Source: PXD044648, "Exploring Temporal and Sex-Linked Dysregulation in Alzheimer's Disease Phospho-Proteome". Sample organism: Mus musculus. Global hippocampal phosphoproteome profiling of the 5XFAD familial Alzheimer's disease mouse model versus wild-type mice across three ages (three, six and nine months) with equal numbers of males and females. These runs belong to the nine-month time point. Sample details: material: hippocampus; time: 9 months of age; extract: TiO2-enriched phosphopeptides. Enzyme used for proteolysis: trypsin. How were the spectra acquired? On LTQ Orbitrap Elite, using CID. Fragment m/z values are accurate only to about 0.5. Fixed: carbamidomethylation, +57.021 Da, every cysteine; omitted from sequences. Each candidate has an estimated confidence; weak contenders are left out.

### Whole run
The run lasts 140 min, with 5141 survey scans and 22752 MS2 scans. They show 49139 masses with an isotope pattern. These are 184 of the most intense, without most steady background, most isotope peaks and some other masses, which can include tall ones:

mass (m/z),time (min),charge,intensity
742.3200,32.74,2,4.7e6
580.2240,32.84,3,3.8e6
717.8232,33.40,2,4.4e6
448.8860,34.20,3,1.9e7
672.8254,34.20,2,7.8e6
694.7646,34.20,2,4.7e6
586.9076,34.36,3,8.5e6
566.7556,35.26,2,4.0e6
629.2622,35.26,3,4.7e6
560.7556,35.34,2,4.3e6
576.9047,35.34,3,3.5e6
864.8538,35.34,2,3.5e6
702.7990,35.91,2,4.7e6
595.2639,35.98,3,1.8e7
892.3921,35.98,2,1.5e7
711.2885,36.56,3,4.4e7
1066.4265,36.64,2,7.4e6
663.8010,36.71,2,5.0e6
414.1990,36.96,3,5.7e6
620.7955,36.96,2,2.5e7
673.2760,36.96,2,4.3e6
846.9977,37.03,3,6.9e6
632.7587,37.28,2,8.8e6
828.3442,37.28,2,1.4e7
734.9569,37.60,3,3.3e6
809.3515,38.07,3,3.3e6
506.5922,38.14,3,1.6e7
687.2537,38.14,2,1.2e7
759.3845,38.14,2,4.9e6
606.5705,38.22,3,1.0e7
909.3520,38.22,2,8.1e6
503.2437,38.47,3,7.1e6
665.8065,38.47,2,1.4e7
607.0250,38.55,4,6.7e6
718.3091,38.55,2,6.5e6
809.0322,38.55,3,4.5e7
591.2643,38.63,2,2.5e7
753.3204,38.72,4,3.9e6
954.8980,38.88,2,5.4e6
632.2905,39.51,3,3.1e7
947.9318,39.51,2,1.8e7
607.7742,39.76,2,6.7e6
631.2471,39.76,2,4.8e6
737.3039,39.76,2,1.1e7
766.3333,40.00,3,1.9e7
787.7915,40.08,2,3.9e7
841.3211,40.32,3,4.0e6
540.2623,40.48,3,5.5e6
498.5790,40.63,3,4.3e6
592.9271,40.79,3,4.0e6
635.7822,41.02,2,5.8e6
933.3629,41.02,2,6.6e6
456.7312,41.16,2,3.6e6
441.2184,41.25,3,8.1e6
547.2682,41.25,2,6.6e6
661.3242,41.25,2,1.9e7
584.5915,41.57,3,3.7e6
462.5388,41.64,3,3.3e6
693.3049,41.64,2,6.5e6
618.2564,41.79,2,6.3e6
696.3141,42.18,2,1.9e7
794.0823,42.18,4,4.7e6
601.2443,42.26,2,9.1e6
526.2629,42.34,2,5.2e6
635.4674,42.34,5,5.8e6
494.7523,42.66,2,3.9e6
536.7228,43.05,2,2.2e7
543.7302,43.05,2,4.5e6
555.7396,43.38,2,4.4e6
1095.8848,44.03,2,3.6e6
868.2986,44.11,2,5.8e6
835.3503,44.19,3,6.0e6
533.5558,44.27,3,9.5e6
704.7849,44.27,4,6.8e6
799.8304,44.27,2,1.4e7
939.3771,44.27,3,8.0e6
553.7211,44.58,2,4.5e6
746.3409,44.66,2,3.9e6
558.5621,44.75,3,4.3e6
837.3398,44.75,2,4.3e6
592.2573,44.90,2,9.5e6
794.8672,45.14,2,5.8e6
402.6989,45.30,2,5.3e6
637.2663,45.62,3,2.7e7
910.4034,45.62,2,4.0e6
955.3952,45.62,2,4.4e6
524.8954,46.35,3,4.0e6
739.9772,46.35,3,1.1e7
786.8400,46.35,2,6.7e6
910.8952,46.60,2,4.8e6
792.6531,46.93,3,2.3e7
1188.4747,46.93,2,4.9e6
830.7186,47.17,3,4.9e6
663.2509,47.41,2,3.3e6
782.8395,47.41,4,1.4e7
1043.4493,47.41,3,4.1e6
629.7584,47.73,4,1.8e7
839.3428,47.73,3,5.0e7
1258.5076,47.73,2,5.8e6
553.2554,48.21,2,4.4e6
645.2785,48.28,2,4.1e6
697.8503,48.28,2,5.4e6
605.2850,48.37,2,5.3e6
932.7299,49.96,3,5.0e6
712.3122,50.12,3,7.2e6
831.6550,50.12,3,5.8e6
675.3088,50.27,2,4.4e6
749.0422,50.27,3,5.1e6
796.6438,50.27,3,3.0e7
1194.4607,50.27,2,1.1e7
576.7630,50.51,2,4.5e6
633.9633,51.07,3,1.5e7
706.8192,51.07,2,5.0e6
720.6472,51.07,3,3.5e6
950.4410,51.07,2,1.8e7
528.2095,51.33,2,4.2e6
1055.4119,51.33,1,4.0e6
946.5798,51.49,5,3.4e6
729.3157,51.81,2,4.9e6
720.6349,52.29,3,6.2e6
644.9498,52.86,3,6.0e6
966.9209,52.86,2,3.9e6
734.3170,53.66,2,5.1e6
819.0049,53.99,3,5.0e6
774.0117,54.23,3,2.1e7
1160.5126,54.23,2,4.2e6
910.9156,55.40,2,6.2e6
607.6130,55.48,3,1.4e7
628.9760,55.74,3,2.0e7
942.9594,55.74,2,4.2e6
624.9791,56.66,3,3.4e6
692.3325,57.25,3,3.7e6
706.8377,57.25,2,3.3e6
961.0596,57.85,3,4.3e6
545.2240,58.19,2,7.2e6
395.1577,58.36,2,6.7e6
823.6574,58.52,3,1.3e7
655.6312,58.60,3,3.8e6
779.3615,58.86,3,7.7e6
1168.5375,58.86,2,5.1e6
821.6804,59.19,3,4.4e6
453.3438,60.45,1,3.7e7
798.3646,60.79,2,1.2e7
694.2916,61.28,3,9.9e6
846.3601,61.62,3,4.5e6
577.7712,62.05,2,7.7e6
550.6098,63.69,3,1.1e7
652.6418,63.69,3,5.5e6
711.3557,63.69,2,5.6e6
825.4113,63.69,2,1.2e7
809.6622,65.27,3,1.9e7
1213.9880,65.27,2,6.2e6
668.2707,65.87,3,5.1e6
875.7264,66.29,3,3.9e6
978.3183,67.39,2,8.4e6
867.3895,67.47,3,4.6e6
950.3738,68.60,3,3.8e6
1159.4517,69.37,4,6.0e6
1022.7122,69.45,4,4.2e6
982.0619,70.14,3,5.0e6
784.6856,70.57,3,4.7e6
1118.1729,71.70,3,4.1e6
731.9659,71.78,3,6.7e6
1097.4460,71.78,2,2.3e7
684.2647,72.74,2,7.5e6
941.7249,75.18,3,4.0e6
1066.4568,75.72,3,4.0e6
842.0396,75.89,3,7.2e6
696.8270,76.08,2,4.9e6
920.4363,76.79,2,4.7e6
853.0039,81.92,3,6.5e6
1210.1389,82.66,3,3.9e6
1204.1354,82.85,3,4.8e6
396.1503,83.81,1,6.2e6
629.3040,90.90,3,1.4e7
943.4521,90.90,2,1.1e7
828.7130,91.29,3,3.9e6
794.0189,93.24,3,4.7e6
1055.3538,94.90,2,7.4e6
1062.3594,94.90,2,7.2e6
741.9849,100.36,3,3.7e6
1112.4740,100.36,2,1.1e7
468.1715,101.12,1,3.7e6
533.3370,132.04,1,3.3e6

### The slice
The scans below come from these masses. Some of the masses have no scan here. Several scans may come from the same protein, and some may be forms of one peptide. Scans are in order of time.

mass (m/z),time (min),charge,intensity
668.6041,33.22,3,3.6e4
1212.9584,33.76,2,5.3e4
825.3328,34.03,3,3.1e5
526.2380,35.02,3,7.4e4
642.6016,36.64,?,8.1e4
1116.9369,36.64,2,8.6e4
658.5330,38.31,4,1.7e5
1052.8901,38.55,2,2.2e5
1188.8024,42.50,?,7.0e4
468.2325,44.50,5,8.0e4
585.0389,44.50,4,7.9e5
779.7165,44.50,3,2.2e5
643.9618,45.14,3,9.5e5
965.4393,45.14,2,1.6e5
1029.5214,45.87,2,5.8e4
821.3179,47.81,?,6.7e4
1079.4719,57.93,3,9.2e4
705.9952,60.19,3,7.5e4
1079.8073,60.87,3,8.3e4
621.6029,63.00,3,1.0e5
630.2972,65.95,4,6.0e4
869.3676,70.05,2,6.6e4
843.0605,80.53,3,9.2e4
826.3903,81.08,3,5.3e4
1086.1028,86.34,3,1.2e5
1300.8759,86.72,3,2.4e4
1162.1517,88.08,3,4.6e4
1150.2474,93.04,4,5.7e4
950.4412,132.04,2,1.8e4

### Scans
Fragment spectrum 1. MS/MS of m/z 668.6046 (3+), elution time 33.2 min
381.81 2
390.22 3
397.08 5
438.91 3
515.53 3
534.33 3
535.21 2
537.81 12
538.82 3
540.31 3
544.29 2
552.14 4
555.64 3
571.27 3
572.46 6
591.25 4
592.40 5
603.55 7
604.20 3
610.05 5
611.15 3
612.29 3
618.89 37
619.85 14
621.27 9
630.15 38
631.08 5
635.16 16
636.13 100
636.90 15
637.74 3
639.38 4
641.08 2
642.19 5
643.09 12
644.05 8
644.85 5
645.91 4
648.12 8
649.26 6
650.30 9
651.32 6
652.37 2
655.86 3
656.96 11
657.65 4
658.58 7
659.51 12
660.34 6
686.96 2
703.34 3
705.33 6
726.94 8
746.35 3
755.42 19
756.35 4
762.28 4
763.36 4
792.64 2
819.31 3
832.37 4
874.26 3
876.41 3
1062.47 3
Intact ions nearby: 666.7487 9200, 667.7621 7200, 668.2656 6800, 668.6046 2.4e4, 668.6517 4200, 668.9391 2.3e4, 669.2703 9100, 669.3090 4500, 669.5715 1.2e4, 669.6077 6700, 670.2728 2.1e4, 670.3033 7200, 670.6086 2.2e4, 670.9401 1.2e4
Match: KQS[Phospho]AGPNS[Phospho]PTGGGGGGGSGGTR
Match confidence: very high
From: Zinc finger SWIM domain-containing protein 8 (Zswim8, Q3UHH1)
Explained peaks: precursor-H3PO4(3+) at 636.13; b14-H3PO4(2+) at 630.15; y18(2+) or b17-H2O(2+) at 755.42; y14(2+) at 537.81; b13(2+) at 650.30; y15(2+) or a6 at 621.27; y17(2+) or b16-H2O(2+) at 726.94; y9 at 705.33; b5 at 552.14; b7 at 763.36; b8-H3PO4 at 832.37; y7 at 591.25; y10 at 762.28; y12 at 876.41; y11 at 819.31; y4 at 390.22; b11-H3PO4(2+) at 544.29; b16-H3PO4(2+) at 686.96

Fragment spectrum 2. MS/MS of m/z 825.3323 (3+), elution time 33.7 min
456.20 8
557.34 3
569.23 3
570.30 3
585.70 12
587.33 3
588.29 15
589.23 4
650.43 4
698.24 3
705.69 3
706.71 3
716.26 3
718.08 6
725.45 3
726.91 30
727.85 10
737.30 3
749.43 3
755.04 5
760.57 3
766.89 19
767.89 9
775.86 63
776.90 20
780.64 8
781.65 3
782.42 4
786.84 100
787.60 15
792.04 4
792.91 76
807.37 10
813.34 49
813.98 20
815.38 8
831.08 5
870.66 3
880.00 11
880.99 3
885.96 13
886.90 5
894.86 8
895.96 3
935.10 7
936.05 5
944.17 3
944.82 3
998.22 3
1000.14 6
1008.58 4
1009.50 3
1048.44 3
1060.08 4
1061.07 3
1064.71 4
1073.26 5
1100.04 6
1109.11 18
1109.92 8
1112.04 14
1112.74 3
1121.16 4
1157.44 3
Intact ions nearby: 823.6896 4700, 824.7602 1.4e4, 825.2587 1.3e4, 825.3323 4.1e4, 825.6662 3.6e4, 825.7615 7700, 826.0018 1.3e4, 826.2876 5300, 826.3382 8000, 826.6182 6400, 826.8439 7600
Match: EKAEEEGGSEEEGSDRS[Phospho]PQESK
Match confidence: high
From: Neurofilament medium polypeptide (Nefm, P08553)
Explained peaks: precursor-H3PO4(3+) at 792.91; y7-H3PO4 or b8-NH3 at 813.34; y14-H2O(2+) at 813.98; y20(2+) at 1109.11; y5 or b11(2+) at 588.29; b20-H2O(2+) at 1112.04; y10(2+) at 585.70; y16(2+) at 880.00; b17-H3PO4(2+) at 894.86; y11(2+) at 650.43; y20-H3PO4(2+) at 1060.08; b5-H2O at 569.23; y6-H2O at 737.30; b5 at 587.33

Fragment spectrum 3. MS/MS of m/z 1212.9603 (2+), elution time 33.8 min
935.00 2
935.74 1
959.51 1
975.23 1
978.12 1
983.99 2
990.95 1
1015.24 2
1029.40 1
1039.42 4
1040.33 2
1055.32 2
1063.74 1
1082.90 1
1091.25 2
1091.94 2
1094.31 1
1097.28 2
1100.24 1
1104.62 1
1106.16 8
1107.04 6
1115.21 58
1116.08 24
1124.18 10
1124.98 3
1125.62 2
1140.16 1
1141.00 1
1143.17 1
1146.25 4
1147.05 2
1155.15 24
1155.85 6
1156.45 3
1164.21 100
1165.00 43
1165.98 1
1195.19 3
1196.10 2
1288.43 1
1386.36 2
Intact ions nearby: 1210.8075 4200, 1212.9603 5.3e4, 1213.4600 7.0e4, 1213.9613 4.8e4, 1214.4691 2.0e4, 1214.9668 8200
Match: AEEEGGS[Phospho]EEEGSDRS[Phospho]PQESKK
Match confidence: low
Runners-up: AEEEGGSEEEGS[Phospho]DRS[Phospho]PQESKK [very low]; AEEEGGS[Phospho]EEEGSDRSPQES[Phospho]KK [very low]; AEEEGGSEEEGS[Phospho]DRSPQES[Phospho]KK [very low]
From: Neurofilament medium polypeptide (Nefm, P08553), if the peptide is right
Explained peaks (first sequence): precursor-H3PO4(2+) at 1164.21; y8 at 1039.42; a11 at 1156.45; y17-H3PO4(2+) at 935.00; b13 at 1386.36; y8 isotope at 1040.33; b10-H3PO4 at 1029.40; b13-H3PO4 at 1288.43

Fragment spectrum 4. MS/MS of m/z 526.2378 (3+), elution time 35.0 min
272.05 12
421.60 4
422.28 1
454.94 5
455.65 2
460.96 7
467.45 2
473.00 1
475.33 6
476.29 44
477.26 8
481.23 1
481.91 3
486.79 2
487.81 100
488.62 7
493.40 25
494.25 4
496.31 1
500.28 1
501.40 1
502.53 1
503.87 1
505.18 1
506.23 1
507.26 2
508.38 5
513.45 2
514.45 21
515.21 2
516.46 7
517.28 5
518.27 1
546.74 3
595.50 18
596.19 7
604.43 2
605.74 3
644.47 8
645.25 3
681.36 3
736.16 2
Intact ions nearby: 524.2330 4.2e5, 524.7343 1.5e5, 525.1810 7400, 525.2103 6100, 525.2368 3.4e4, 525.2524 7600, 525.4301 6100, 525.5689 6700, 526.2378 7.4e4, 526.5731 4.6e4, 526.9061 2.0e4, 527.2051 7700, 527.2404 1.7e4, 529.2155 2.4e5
Match: no peptide assigned

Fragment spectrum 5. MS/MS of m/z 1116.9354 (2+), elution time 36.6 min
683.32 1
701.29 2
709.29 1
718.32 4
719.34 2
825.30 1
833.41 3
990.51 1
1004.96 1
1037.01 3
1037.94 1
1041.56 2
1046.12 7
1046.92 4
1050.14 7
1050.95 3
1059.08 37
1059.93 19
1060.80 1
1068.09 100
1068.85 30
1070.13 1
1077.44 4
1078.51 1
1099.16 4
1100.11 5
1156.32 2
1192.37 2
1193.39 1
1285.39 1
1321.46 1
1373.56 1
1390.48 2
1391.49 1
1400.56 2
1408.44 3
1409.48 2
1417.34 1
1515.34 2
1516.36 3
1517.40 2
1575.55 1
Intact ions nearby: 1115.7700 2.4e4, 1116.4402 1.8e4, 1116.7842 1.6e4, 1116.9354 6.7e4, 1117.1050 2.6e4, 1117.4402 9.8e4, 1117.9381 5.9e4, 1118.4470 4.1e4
Match: PGVTS[Phospho]TSDSEDEDDQEGEKK
Match confidence: very low
Runners-up: PGVTSTS[Phospho]DSEDEDDQEGEKK [very low]; PGVT[Phospho]STSDSEDEDDQEGEKK [very low]; PGVTST[Phospho]SDSEDEDDQEGEKK [very low]
From: PC4 and SFRS1-interacting protein (Psip1, Q99JF8)
Explained peaks (first sequence): precursor-H3PO4(2+) at 1068.09; y6 at 718.32; y9 at 1077.44; y7 at 833.41; y12 at 1408.44; y12 isotope at 1409.48; y6 isotope at 719.34; y9 isotope at 1078.51

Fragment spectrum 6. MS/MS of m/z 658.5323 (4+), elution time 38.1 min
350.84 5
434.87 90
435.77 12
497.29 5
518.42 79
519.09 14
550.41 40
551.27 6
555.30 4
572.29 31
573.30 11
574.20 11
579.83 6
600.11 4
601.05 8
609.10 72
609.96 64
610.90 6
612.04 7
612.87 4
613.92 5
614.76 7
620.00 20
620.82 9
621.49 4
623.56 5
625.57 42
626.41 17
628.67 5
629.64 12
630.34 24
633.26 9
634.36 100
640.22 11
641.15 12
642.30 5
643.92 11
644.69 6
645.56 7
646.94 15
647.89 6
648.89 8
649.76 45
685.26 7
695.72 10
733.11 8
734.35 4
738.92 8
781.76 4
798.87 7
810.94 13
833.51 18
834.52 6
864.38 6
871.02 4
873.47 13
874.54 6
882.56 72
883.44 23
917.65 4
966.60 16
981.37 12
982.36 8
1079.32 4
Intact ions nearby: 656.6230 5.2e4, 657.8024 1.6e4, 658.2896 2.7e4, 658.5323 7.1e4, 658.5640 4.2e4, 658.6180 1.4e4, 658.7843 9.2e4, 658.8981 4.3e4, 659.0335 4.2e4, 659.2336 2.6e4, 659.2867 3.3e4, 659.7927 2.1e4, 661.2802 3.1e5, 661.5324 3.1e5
Match: GGS[Phospho]SEELHDSPRDNSDPAKPGNER
Match confidence: very low
Runners-up: GGSS[Phospho]EELHDSPRDNSDPAKPGNER [very low]; GGSSEELHDS[Phospho]PRDNSDPAKPGNER [very low]; GGSSEELHDSPRDNS[Phospho]DPAKPGNER [very low]
From: Hepatoma-derived growth factor-related protein 2 (Hdgfl2, Q3UMU9)
Explained peaks (first sequence): precursor-H3PO4(4+) at 634.36; y8(2+) at 434.87; y14(3+) at 518.42; b6-H2O at 609.10; b16(2+) at 882.56; b15(3+) at 550.41; y5 at 572.29; b16-H3PO4(2+) at 833.51; b18(2+) at 966.60; b16-H2O(2+) at 873.47; b10-H3PO4 or b19-H3PO4(2+) at 981.37; y5 isotope at 573.30; b21(3+) at 738.92; b10 at 1079.32; b18-H3PO4(2+) at 917.65; y5-NH3 at 555.30

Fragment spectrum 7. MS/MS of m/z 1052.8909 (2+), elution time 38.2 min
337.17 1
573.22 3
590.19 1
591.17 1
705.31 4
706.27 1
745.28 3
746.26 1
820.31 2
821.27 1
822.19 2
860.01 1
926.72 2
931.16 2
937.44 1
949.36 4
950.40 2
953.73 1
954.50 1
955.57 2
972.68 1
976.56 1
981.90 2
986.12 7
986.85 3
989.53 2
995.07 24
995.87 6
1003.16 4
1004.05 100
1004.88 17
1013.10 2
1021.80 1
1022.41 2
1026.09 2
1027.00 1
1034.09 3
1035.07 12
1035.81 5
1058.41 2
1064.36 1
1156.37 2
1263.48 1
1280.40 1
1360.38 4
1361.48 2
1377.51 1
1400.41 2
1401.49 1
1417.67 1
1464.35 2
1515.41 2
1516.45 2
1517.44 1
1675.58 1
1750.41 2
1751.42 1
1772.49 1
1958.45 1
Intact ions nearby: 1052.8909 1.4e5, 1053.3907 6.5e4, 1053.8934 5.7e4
Match: PGVTSTSDS[Phospho]EDEDDQEGEK
Match confidence: high
Runners-up: PGVTSTS[Phospho]DSEDEDDQEGEK [very low]
From: PC4 and SFRS1-interacting protein (Psip1, Q99JF8)
Explained peaks (first sequence): precursor-H3PO4(2+) at 1004.05; y18-H2O(2+) at 995.07; y8 at 949.36; y6 at 705.31; y11 at 1360.38; y5-NH3 at 573.22; b8 at 745.28; b13 at 1400.41; b14 at 1515.41; b11 at 1156.37; y8 isotope at 950.40; y7 at 820.31; b11-H3PO4 at 1058.41; b14 isotope at 1516.45; y11 isotope at 1361.48; b13 isotope at 1401.49; y6 isotope at 706.27; b8 isotope at 746.26; y12-H3PO4 at 1377.51; y5 at 590.19; y7 isotope at 821.27

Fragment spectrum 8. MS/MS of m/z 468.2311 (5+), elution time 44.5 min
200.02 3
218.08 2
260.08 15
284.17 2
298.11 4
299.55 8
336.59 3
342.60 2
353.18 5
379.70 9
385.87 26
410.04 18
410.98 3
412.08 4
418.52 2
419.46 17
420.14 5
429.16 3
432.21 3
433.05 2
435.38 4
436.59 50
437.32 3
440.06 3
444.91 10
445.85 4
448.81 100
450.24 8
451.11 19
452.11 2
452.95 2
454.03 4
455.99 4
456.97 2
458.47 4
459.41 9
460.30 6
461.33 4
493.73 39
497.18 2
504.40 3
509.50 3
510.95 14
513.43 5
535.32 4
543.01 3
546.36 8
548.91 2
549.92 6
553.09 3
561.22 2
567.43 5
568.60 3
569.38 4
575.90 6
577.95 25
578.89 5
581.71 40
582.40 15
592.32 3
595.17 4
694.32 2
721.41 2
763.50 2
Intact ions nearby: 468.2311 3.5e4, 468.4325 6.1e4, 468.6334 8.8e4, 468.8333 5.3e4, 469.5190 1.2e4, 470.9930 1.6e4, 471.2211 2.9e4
Match: AKS[Phospho]PMPKS[Phospho]PVEEVKPKPEAK
Match confidence: high
From: Neurofilament medium polypeptide (Nefm, P08553)
Explained peaks: precursor-H3PO4(5+) at 448.81; y15(3+) at 581.71; b9-H3PO4(2+) at 493.73; y10(3+) at 385.87; y10(2+) at 577.95; y12(3+) at 451.11; b5 at 595.17; b5-H3PO4 at 497.18; y2 at 218.08

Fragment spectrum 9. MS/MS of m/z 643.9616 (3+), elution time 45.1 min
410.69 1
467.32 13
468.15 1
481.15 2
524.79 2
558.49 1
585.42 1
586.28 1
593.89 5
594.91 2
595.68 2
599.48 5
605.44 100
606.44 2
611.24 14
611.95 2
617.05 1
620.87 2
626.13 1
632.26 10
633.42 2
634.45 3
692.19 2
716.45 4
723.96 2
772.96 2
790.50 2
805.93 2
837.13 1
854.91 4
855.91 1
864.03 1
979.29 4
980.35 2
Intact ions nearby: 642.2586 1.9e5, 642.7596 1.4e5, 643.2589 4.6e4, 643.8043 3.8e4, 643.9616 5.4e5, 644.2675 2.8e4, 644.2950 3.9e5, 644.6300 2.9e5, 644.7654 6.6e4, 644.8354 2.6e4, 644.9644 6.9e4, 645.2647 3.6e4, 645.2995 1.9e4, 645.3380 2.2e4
Match: EQKLST[Phospho]DDLKTEEEGK
Match confidence: low
Runners-up: EQKLS[Phospho]TDDLKTEEEGK [low]
From: Sodium channel regulatory subunit beta-2 (Scn2b, Q56A07)
Explained peaks (first sequence): y8(2+) at 467.32; b8-H2O at 979.29; b14-H2O(2+) at 854.91; y12(2+) at 716.45; y9(2+) at 524.79; b8-H2O isotope at 980.35

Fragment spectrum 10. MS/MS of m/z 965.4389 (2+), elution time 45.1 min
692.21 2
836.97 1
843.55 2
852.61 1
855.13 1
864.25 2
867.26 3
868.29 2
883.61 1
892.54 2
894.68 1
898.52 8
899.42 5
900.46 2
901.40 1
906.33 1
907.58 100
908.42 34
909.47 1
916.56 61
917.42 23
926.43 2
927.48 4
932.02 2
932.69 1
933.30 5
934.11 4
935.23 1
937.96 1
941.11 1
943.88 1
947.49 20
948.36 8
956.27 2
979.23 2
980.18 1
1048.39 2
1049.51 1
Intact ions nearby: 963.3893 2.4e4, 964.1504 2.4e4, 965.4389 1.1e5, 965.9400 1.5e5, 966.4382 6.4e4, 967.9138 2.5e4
Match: EQKLS[Phospho]TDDLKTEEEGK
Match confidence: low
Runners-up: EQKLST[Phospho]DDLKTEEEGK [very low]
From: Sodium channel regulatory subunit beta-2 (Scn2b, Q56A07)
Explained peaks (first sequence): precursor-H3PO4(2+) at 916.56; y8 at 933.30; y8 isotope at 934.11; y9 at 1048.39; b8-H2O at 979.23; precursor-H2O(2+) at 956.27; y9 isotope at 1049.51

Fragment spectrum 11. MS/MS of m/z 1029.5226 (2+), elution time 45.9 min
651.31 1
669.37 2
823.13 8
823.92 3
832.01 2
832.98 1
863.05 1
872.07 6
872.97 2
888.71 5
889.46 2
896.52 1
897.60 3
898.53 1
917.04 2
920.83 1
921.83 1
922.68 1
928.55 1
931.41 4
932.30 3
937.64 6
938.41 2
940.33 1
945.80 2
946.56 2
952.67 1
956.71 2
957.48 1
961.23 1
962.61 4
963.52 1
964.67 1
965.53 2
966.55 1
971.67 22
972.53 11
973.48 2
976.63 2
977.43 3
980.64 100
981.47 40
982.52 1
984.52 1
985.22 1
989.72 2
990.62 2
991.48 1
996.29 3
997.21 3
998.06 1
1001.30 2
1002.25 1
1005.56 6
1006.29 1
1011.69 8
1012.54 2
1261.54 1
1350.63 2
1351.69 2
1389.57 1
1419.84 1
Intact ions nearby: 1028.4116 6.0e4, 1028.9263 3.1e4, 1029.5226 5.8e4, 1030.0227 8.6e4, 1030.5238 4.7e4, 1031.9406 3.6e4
Match: SPMPKS[Phospho]PVEEVKPKPEAK
Match confidence: low
Runners-up: S[Phospho]PMPKSPVEEVKPKPEAK [low]
From: Neurofilament medium polypeptide (Nefm, P08553)
Explained peaks (first sequence): precursor-H3PO4(2+) at 980.64; y15-H3PO4(2+) at 823.13; y16-H3PO4(2+) at 888.71; y6 at 669.37; y12 at 1350.63; y12 isotope at 1351.69

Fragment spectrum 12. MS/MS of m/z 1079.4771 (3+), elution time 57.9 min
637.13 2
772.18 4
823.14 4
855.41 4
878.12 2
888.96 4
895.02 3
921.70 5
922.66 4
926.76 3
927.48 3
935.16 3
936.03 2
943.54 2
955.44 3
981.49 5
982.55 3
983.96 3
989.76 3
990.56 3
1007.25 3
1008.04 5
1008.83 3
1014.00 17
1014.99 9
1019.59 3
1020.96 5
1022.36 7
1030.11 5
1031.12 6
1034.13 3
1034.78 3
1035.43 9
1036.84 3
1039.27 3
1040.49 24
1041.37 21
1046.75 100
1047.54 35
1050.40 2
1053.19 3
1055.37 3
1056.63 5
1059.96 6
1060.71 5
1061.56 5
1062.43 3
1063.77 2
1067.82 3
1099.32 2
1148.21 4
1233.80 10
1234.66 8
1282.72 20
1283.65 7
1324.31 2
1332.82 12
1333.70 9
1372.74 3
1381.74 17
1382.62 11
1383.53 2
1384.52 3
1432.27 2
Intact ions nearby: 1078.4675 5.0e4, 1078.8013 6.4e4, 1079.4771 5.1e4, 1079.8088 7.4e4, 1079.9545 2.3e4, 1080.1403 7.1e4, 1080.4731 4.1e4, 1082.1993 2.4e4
Match: GDGGSTPTPGDSLQNPDTAS[Phospho]EALSEPESQRR
Match confidence: very low
Runners-up: GDGGSTPTPGDSLQNPDTASEALSEPES[Phospho]QRR [very low]; GDGGSTPTPGDSLQNPDT[Phospho]ASEALSEPESQRR [very low]; GDGGSTPTPGDSLQNPDTASEALS[Phospho]EPESQRR [very low]
From: Mitoguardin 2 (Miga2, Q8BK03)
Explained peaks (first sequence): precursor-H3PO4(3+) at 1046.75; y23(2+) at 1282.72; y25(2+) at 1381.74; y25-H3PO4(2+) or y24(2+) at 1332.82; y23-H3PO4(2+) or y22(2+) at 1233.80; y20(2+) at 1148.21; b15 at 1384.52; b22-H3PO4(2+) at 1019.59; y26(2+) at 1432.27

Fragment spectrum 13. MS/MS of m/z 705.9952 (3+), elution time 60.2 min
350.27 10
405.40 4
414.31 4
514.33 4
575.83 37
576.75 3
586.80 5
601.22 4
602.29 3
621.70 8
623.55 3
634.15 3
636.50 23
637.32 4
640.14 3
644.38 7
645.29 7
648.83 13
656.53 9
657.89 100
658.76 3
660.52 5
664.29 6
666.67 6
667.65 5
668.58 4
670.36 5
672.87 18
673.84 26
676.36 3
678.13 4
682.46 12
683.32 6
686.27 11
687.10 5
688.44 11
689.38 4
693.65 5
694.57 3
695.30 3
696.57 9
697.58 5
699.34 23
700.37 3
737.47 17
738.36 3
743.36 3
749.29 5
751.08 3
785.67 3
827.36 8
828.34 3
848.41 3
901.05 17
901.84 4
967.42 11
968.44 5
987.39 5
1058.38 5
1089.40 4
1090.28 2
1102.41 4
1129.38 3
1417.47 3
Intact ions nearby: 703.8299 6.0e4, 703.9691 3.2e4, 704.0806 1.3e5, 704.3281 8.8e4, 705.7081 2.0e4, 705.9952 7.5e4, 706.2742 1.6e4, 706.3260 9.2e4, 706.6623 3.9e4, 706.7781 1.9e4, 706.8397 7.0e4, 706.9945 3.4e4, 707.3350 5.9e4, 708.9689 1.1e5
Match: DSLPSDS[Phospho]PPITVQPQANNR
Match confidence: low
Runners-up: DSLPS[Phospho]DSPPITVQPQANNR [very low]; DS[Phospho]LPSDSPPITVQPQANNR [very low]
From: Late secretory pathway protein AVL9 homolog (Avl9, Q80U56)
Explained peaks (first sequence): b12-H2O(2+) at 636.50; y6 at 699.34; y16(2+) at 901.05; y6-NH3 at 682.46; y6(2+) at 350.27; y7 at 827.36; y6-NH3 isotope at 683.32; b13-H3PO4(2+) at 660.52; y7(2+) at 414.31; b10 at 1089.40; y9(2+) at 514.33; y7 isotope at 828.34; y6 isotope at 700.37; b10 isotope at 1090.28

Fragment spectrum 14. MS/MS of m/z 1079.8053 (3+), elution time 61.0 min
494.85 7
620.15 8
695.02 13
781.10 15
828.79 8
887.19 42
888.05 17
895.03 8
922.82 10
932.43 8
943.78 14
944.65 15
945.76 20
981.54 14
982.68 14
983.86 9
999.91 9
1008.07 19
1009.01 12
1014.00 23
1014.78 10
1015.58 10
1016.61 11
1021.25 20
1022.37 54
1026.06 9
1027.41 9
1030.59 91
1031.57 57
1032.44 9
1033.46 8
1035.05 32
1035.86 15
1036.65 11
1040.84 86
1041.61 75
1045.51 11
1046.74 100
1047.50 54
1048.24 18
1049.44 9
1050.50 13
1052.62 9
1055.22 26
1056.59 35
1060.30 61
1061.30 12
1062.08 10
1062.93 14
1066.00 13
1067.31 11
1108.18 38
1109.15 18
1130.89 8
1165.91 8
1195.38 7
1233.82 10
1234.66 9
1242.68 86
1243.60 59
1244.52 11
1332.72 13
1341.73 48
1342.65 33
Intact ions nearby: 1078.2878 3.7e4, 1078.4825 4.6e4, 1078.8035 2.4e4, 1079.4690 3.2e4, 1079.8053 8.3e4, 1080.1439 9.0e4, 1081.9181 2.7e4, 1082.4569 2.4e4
Match: GDGGST[Phospho]PTPGDSLQNPDTASEALSEPESQRR picked at isotope +1
Match confidence: low
Runners-up: GDGGS[Phospho]TPTPGDSLQNPDTASEALSEPESQRR picked at isotope +1 [very low]; GDGGSTPT[Phospho]PGDSLQNPDTASEALSEPESQRR picked at isotope +1 [very low]
From: Mitoguardin 2 (Miga2, Q8BK03)
Explained peaks (first sequence): precursor-H3PO4(3+) at 1046.74; y23(2+) at 1242.68; b11 at 1022.37; y25(2+) at 1341.73; y16(2+) at 887.19; y20(2+) at 1108.18; y18(2+) at 1008.07; y14(2+) or b16(2+) at 781.10; y12(2+) at 695.02; y25(3+) at 895.03; y21(2+) at 1165.91; y8(2+) at 494.85

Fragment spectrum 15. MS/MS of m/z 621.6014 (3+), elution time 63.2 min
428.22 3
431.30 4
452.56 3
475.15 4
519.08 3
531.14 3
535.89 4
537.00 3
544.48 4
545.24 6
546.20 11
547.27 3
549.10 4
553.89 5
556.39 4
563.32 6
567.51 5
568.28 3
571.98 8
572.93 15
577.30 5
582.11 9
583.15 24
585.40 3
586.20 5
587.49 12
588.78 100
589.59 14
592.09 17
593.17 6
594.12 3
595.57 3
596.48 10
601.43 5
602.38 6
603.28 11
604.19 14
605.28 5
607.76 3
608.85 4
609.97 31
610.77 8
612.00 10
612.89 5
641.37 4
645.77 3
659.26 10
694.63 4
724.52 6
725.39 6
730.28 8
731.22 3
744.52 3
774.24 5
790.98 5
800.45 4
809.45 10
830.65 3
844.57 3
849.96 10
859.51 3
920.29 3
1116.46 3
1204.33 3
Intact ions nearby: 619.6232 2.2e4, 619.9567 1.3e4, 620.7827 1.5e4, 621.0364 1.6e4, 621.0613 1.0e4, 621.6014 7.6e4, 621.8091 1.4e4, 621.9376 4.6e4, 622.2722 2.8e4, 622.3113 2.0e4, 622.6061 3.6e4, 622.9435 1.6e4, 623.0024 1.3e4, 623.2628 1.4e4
Match: GQGTAS[Phospho]PGS[Phospho]VSDLAQTVK
Match confidence: low
Runners-up: GQGTAS[Phospho]PGSVS[Phospho]DLAQTVK [very low]; GQGT[Phospho]ASPGS[Phospho]VSDLAQTVK [very low]
From: Adenylate cyclase type 9 (Adcy9, P51830)
Explained peaks (first sequence): precursor-H3PO4(3+) at 588.78; b13-H3PO4(2+) at 609.97; y5 at 546.20; b17-H2O(2+) at 849.96; b16(2+) at 809.45; y6 or b13(2+) at 659.26; b6 at 582.11; y7 at 774.24; y4 at 475.15; y5 isotope at 547.27; b14-H3PO4(2+) at 645.77; b12 at 1204.33

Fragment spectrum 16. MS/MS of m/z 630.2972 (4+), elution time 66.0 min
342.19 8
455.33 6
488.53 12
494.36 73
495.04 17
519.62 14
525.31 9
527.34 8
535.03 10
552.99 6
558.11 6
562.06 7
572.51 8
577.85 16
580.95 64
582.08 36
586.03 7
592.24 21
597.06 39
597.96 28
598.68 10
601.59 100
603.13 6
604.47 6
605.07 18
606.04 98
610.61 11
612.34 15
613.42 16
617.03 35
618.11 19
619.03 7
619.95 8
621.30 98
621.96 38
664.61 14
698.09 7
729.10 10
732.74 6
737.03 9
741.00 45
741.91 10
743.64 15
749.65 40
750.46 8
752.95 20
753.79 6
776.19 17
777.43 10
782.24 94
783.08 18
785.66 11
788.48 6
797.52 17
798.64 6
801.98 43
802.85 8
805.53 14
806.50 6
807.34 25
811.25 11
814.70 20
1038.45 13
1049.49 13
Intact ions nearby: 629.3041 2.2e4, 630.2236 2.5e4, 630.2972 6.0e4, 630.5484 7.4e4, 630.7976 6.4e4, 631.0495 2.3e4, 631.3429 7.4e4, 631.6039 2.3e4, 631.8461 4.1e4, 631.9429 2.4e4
Match: SS[Phospho]SSVHLMEPQTTVVHNATDGIK
Match confidence: very low
Runners-up: SSS[Phospho]SVHLMEPQTTVVHNATDGIK [very low]; S[Phospho]SSSVHLMEPQTTVVHNATDGIK [very low]; SSSS[Phospho]VHLMEPQTTVVHNATDGIK [very low]
From: Calcium/calmodulin-dependent protein kinase II gamma (Camk2g, A0A286YCB8)
Explained peaks (first sequence): precursor-H3PO4(4+) at 606.04; y14(3+) at 494.36; y16(3+) at 580.95; y14(2+) at 741.00; y11(2+) at 577.85; b9(2+) or b10-H3PO4(2+) at 519.62; y15(2+) at 805.53; y18(3+) at 664.61; b9 at 1038.45; y22(3+) or b8-H3PO4 at 811.25; b3 at 342.19; y10(2+) at 527.34; b8(2+) at 455.33; y6 at 604.47

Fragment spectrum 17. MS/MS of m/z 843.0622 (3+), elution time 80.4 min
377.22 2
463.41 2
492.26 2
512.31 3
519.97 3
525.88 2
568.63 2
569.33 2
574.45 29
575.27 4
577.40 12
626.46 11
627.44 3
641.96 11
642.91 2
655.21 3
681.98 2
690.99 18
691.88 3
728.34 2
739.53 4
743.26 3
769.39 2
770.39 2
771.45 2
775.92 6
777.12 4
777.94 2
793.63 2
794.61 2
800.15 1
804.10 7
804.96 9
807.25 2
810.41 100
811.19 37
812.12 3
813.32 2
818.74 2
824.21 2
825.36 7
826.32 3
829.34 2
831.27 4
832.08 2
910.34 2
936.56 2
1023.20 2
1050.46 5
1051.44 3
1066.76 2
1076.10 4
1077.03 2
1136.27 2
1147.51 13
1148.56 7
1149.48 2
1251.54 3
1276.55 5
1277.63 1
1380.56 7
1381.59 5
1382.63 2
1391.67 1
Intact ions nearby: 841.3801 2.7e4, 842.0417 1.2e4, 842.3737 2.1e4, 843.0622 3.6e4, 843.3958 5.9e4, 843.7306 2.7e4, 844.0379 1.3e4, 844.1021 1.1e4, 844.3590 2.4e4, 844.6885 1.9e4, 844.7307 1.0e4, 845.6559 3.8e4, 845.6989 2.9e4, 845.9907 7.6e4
Match: S[Phospho]RSERDVLLDEPPQGLYDAMR
Match confidence: moderate
Runners-up: SRS[Phospho]ERDVLLDEPPQGLYDAMR [very low]
From: Solute carrier family 18 member 3 (Slc18a3, Q3TYJ1)
Explained peaks (first sequence): precursor-H3PO4(3+) at 810.41; y10(2+) at 574.45; b11(2+) at 690.99; y10 at 1147.51; b10-H3PO4(2+) at 577.40; b11-H3PO4(2+) at 641.96; b10(2+) at 626.46; y10 isotope at 1148.56; y7 at 825.36; b11 at 1380.56; y11 at 1276.55; y9 at 1050.46; b11 isotope at 1381.59; b15-H3PO4(2+) at 831.27; b18(2+) at 1076.10; b9-H3PO4(2+) at 519.97; y5 at 655.21; y7 isotope at 826.32; y9 isotope at 1051.44; b10 at 1251.54; y3 at 377.22; b8-H3PO4(2+) at 463.41; b7 at 910.34; y11 isotope at 1277.63

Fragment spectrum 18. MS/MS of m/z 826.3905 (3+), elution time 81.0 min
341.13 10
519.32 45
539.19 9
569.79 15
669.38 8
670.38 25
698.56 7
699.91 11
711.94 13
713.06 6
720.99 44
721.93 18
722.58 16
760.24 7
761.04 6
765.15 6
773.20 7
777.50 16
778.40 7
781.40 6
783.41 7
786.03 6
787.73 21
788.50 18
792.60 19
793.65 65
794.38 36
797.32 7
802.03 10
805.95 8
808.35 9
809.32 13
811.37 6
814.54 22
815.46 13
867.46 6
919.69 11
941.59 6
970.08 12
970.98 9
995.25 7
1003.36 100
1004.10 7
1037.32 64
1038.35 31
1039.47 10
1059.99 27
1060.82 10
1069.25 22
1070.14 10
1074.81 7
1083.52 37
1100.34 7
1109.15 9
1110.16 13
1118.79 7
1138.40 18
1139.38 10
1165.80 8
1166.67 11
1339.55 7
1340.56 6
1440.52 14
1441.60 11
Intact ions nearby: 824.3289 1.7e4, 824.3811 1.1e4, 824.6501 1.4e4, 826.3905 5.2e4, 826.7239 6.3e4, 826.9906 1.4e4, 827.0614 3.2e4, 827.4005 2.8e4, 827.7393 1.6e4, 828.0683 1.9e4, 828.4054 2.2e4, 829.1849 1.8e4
Match: LQVPTPEEMSNLTPESS[Phospho]PELAK
Match confidence: moderate
Runners-up: LQVPTPEEMSNLTPES[Phospho]SPELAK [very low]
From: BR serine/threonine kinase 2 (Brsk2, G3UWV4)
Explained peaks (first sequence): precursor-H3PO4(3+) at 793.65; y9 at 1037.32; y9(2+) at 519.32; b13(2+) at 720.99; y9 isotope at 1038.35; y19-H2O(2+) at 1059.99; b12(2+) at 670.38; y19(2+) or y20-H3PO4(2+) at 1069.25; y14(2+) at 792.60; y10 at 1138.40; y10(2+) at 569.79; b13 at 1440.52; b13-H2O(2+) at 711.94; y17(2+) at 970.08; b13 isotope at 1441.60; b3 at 341.13; y10 isotope at 1139.38; b5 at 539.19; b21(2+) at 1165.80; y14-H2O(2+) at 783.41; b14-H2O(2+) at 760.24; b12 at 1339.55; y20(2+) at 1118.79; b7 at 765.15; b12 isotope at 1340.56; y7 at 811.37

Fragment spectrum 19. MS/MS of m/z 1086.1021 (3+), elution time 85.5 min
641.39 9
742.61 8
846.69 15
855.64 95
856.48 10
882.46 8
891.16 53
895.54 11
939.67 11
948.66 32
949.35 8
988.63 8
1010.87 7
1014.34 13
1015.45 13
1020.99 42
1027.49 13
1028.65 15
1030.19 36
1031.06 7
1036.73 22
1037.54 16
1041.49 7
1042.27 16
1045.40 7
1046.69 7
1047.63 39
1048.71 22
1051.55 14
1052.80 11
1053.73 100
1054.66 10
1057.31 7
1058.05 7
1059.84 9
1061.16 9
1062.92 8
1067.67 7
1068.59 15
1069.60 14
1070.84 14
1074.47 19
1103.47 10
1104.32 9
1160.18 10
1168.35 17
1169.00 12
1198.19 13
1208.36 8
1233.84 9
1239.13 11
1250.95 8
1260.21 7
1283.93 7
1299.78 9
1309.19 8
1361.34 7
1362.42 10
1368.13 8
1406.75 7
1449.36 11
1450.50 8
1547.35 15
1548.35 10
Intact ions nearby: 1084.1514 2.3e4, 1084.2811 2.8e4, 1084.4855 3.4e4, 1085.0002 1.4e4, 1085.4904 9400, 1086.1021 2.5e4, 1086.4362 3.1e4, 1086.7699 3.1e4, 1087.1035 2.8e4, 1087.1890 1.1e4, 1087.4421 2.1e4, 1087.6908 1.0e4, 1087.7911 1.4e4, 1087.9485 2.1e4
Match: [Acetyl]-AS[Phospho]ES[Phospho]DTEEFYDAPEDVHLGTGYPVGSPGK
Match confidence: low
Runners-up: [Acetyl]-ASES[Phospho]DT[Phospho]EEFYDAPEDVHLGTGYPVGSPGK [very low]; [Acetyl]-AS[Phospho]ESDT[Phospho]EEFYDAPEDVHLGTGYPVGSPGK [very low]
From: WD repeat-containing protein 44 (Wdr44, Q6NVE8)
Explained peaks (first sequence): precursor-H3PO4(3+) at 1053.73; y17(2+) at 855.64; y18(2+) at 891.16; y20-H2O(2+) at 1020.99; y20(2+) at 1030.19; y19(2+) at 948.66; y22(2+) at 1168.35; b12 at 1547.35; b9 at 1198.19; b12-H3PO4 at 1449.36; y21(2+) at 1103.47; b12 isotope at 1548.35; y7 at 641.39; y15(2+) at 742.61; b12-H3PO4 isotope at 1450.50; b17(2+) at 1062.92; b10 at 1361.34; b24(2+) at 1406.75

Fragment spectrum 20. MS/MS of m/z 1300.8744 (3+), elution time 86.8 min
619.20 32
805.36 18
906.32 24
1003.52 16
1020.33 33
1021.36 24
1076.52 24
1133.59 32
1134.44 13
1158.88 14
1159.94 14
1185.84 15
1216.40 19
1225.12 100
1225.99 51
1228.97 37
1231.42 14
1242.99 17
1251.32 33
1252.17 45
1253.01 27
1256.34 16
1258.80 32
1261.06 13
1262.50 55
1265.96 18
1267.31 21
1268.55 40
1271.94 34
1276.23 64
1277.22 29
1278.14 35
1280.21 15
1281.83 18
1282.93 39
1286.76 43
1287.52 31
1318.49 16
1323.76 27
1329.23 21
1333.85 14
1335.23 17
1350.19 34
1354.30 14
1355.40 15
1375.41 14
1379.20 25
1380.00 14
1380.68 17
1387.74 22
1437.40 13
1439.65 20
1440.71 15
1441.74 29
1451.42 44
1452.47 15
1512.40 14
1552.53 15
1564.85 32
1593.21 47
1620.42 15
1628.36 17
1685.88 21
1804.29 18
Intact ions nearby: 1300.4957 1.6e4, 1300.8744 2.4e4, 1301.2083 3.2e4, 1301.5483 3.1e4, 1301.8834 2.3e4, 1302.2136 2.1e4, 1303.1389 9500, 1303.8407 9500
Match: S[Phospho]M[Oxidation]SEDAGPQESNPSADDFTSESTSDVLNTSLETVTR
Match confidence: low
Runners-up: SM[Oxidation]S[Phospho]EDAGPQESNPSADDFTSESTSDVLNTSLETVTR [low]
From: Late secretory pathway protein AVL9 homolog (Avl9, Q80U56)
Explained peaks (first sequence): b23-H2O(2+) at 1225.12; y30(2+) at 1593.21; y27(2+) at 1451.42; y24(2+) at 1286.76; precursor-H3PO4(3+) at 1268.55; b24-H3PO4(2+) or y23-H2O(2+) at 1228.97; y9 at 1020.33; b6-H3PO4 at 619.20; y10 at 1133.59; y8 at 906.32; y9 isotope at 1021.36; b12 at 1329.23; y32(2+) at 1685.88; b34-H2O(2+) at 1804.29; y7 at 805.36; y31(2+) at 1628.36; y9-NH3 at 1003.52; b12-H3PO4 at 1231.42; y21(2+) at 1158.88

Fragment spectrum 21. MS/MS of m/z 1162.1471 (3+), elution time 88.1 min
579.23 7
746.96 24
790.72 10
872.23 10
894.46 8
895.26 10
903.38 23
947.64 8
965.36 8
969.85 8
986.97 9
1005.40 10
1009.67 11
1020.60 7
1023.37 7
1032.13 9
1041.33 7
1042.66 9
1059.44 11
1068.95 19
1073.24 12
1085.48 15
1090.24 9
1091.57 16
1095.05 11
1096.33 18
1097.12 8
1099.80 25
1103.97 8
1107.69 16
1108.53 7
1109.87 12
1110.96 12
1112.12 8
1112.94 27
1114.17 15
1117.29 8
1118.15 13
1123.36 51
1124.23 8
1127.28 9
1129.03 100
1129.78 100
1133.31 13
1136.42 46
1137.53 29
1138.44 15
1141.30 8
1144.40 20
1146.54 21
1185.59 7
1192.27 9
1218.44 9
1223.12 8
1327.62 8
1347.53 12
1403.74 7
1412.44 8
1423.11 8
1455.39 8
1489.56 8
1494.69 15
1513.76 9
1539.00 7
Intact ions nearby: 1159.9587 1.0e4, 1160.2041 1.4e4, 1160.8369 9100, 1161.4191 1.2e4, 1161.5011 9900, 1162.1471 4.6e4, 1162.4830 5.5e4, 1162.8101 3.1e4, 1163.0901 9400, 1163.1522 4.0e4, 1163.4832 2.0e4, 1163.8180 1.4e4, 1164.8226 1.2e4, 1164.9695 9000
Match: SEGFELYNNSAQN[Deamidated]GS[Phospho]PESPQMPWTEYSEPK
Match confidence: low
Runners-up: S[Phospho]EGFELYNNSAQNGSPESPQMPWTEYSEPK picked at isotope +1 [very low]; SEGFELYNNSAQNGS[Phospho]PESPQMPWTEYSEPK picked at isotope +1 [very low]
From: Afadin (Afdn, Q9QZQ1), if the peptide is right
Explained peaks (first sequence): precursor-H3PO4(3+) at 1129.78; y20-H3PO4(2+) or b10-H2O at 1123.36; y9 at 1136.42; y9 isotope at 1137.53; y12(2+) at 746.96; y15(2+) at 903.38; b14-H2O at 1494.69; b20(2+) at 1109.87; y18(2+) at 1073.24; y16(2+) at 986.97; b10 at 1141.30

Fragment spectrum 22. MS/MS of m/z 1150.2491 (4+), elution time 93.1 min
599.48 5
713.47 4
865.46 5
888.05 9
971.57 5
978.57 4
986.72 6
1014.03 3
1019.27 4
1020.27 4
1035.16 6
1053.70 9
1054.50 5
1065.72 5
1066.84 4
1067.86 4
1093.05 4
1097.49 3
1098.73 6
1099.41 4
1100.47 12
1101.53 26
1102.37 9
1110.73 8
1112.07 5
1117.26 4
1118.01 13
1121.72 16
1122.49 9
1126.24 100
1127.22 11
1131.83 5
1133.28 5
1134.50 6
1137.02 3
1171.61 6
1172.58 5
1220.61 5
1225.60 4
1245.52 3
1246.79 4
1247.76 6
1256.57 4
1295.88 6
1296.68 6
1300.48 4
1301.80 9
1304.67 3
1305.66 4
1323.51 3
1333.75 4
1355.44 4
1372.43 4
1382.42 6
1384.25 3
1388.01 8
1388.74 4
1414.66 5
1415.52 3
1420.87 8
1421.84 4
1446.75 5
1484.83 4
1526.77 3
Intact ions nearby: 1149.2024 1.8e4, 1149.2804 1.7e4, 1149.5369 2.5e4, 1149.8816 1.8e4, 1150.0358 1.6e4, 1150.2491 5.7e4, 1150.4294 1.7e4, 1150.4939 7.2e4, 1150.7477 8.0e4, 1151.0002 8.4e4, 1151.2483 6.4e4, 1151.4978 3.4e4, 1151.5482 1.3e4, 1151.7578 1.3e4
Match: LPEPEALDLPDDLKLDS[Phospho]EDKS[Phospho]GGEDTDNEEAEEENPLEIK
Match confidence: low
Runners-up: LPEPEALDLPDDLKLDSEDKS[Phospho]GGEDT[Phospho]DNEEAEEENPLEIK [very low]; LPEPEALDLPDDLKLDS[Phospho]EDKSGGEDT[Phospho]DNEEAEEENPLEIK [very low]
From: Midasin (Mdn1, A2ANY6)
Explained peaks (first sequence): precursor-H3PO4(4+) at 1126.24; y9 at 1100.47; b16(2+) at 888.05; y10 at 1171.61; b8 at 865.46; b22-H3PO4(2+) at 1220.61; y5 at 599.48; y11 at 1300.48; b12 at 1305.66; b9 at 978.57; y6 at 713.47

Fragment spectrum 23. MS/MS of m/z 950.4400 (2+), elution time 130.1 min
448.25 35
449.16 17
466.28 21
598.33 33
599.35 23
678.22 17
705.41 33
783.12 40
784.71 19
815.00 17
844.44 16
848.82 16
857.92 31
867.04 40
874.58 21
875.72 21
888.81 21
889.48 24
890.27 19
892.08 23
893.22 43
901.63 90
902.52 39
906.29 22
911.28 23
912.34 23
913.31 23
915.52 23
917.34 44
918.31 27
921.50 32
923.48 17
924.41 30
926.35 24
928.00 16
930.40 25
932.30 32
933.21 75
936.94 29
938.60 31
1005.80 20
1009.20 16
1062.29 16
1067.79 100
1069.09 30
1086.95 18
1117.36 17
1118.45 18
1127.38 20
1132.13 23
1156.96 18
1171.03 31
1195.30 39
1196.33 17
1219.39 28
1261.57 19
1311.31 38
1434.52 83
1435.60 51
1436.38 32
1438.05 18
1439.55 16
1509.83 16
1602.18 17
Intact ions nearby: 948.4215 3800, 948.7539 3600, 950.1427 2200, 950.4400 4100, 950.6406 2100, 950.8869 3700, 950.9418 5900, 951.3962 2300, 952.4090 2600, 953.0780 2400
Match: PAPTVPAAPSS[Phospho]PDATSEPK
Match confidence: moderate
From: Cell cycle exit and neuronal differentiation protein 1 (Cend1, Q9JKC6), if the peptide is right
Explained peaks: precursor-H3PO4(2+) at 901.63; y14 at 1434.52; y11 at 1195.30; b5-H2O at 448.25; y11(2+) at 598.33; b8 at 705.41; b10 at 889.48; y9-H3PO4 at 913.31; b5 at 466.28; y11 isotope at 1196.33; y8 at 844.44

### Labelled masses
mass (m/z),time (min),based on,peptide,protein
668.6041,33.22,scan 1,KQS[Phospho]AGPNS[Phospho]PTGGGGGGGSGGTR,Zswim8
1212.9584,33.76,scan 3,AEEEGGS[Phospho]EEEGSDRS[Phospho]PQESKK (only a guess),"Nefm, if the peptide is right"
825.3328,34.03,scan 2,EKAEEEGGSEEEGSDRS[Phospho]PQESK,Nefm
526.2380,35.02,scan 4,unlabelled,-
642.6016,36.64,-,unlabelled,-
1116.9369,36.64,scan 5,PGVTS[Phospho]TSDSEDEDDQEGEKK (site uncertain),Psip1
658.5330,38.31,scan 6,GGS[Phospho]SEELHDSPRDNSDPAKPGNER (site uncertain),Hdgfl2
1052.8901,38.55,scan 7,PGVTSTSDS[Phospho]EDEDDQEGEK (site uncertain),Psip1
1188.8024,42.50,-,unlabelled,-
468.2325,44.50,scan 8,AKS[Phospho]PMPKS[Phospho]PVEEVKPKPEAK,Nefm
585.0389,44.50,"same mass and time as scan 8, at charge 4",AKS[Phospho]PMPKS[Phospho]PVEEVKPKPEAK,Nefm
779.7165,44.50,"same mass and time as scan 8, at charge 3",AKS[Phospho]PMPKS[Phospho]PVEEVKPKPEAK,Nefm
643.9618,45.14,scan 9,EQKLST[Phospho]DDLKTEEEGK (site uncertain),Scn2b
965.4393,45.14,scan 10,EQKLS[Phospho]TDDLKTEEEGK (site uncertain),Scn2b
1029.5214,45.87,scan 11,SPMPKS[Phospho]PVEEVKPKPEAK (site uncertain),Nefm
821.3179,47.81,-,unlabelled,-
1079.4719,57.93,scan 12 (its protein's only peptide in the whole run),GDGGSTPTPGDSLQNPDTAS[Phospho]EALSEPESQRR (site uncertain),Miga2 (rests on one peptide)
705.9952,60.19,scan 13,DSLPSDS[Phospho]PPITVQPQANNR (site uncertain),Avl9
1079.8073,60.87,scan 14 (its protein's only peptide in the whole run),GDGGST[Phospho]PTPGDSLQNPDTASEALSEPESQRR picked at isotope +1 (site uncertain),Miga2 (rests on one peptide)
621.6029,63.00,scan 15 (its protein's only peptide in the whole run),GQGTAS[Phospho]PGS[Phospho]VSDLAQTVK (site uncertain),Adcy9 (rests on one peptide)
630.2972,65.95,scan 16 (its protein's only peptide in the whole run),SS[Phospho]SSVHLMEPQTTVVHNATDGIK (site uncertain),Camk2g (rests on one peptide)
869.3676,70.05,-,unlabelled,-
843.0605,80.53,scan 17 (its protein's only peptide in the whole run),S[Phospho]RSERDVLLDEPPQGLYDAMR (site uncertain),Slc18a3 (rests on one peptide)
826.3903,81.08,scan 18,LQVPTPEEMSNLTPESS[Phospho]PELAK (site uncertain),Brsk2
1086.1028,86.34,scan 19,[Acetyl]-AS[Phospho]ES[Phospho]DTEEFYDAPEDVHLGTGYPVGSPGK (site uncertain),Wdr44
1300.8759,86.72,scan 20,S[Phospho]M[Oxidation]SEDAGPQESNPSADDFTSESTSDVLNTSLETVTR (site uncertain),Avl9
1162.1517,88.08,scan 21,SEGFELYNNSAQN[Deamidated]GS[Phospho]PESPQMPWTEYSEPK (only a guess),"Afdn, if the peptide is right"
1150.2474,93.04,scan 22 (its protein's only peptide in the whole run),LPEPEALDLPDDLKLDS[Phospho]EDKS[Phospho]GGEDTDNEEAEEENPLEIK (site uncertain),Mdn1 (rests on one peptide)
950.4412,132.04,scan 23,PAPTVPAAPSS[Phospho]PDATSEPK (uncertain),"Cend1, if the peptide is right"

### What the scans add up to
- Scans 2, 8 and 11: 3 peptides of Neurofilament medium polypeptide (Nefm, P08553). These scans cover residues 603-622 and 707-728 of its 848 residues. Scan 3 may belong here too.
- Scans 5 and 7: 2 peptides of PC4 and SFRS1-interacting protein (Psip1, Q99JF8). These scans cover residues 266-285 of its 528 residues.
- Scans 13 and 20: 2 peptides of Late secretory pathway protein AVL9 homolog (Avl9, Q80U56). These scans cover residues 244-279 and 362-380 of its 649 residues.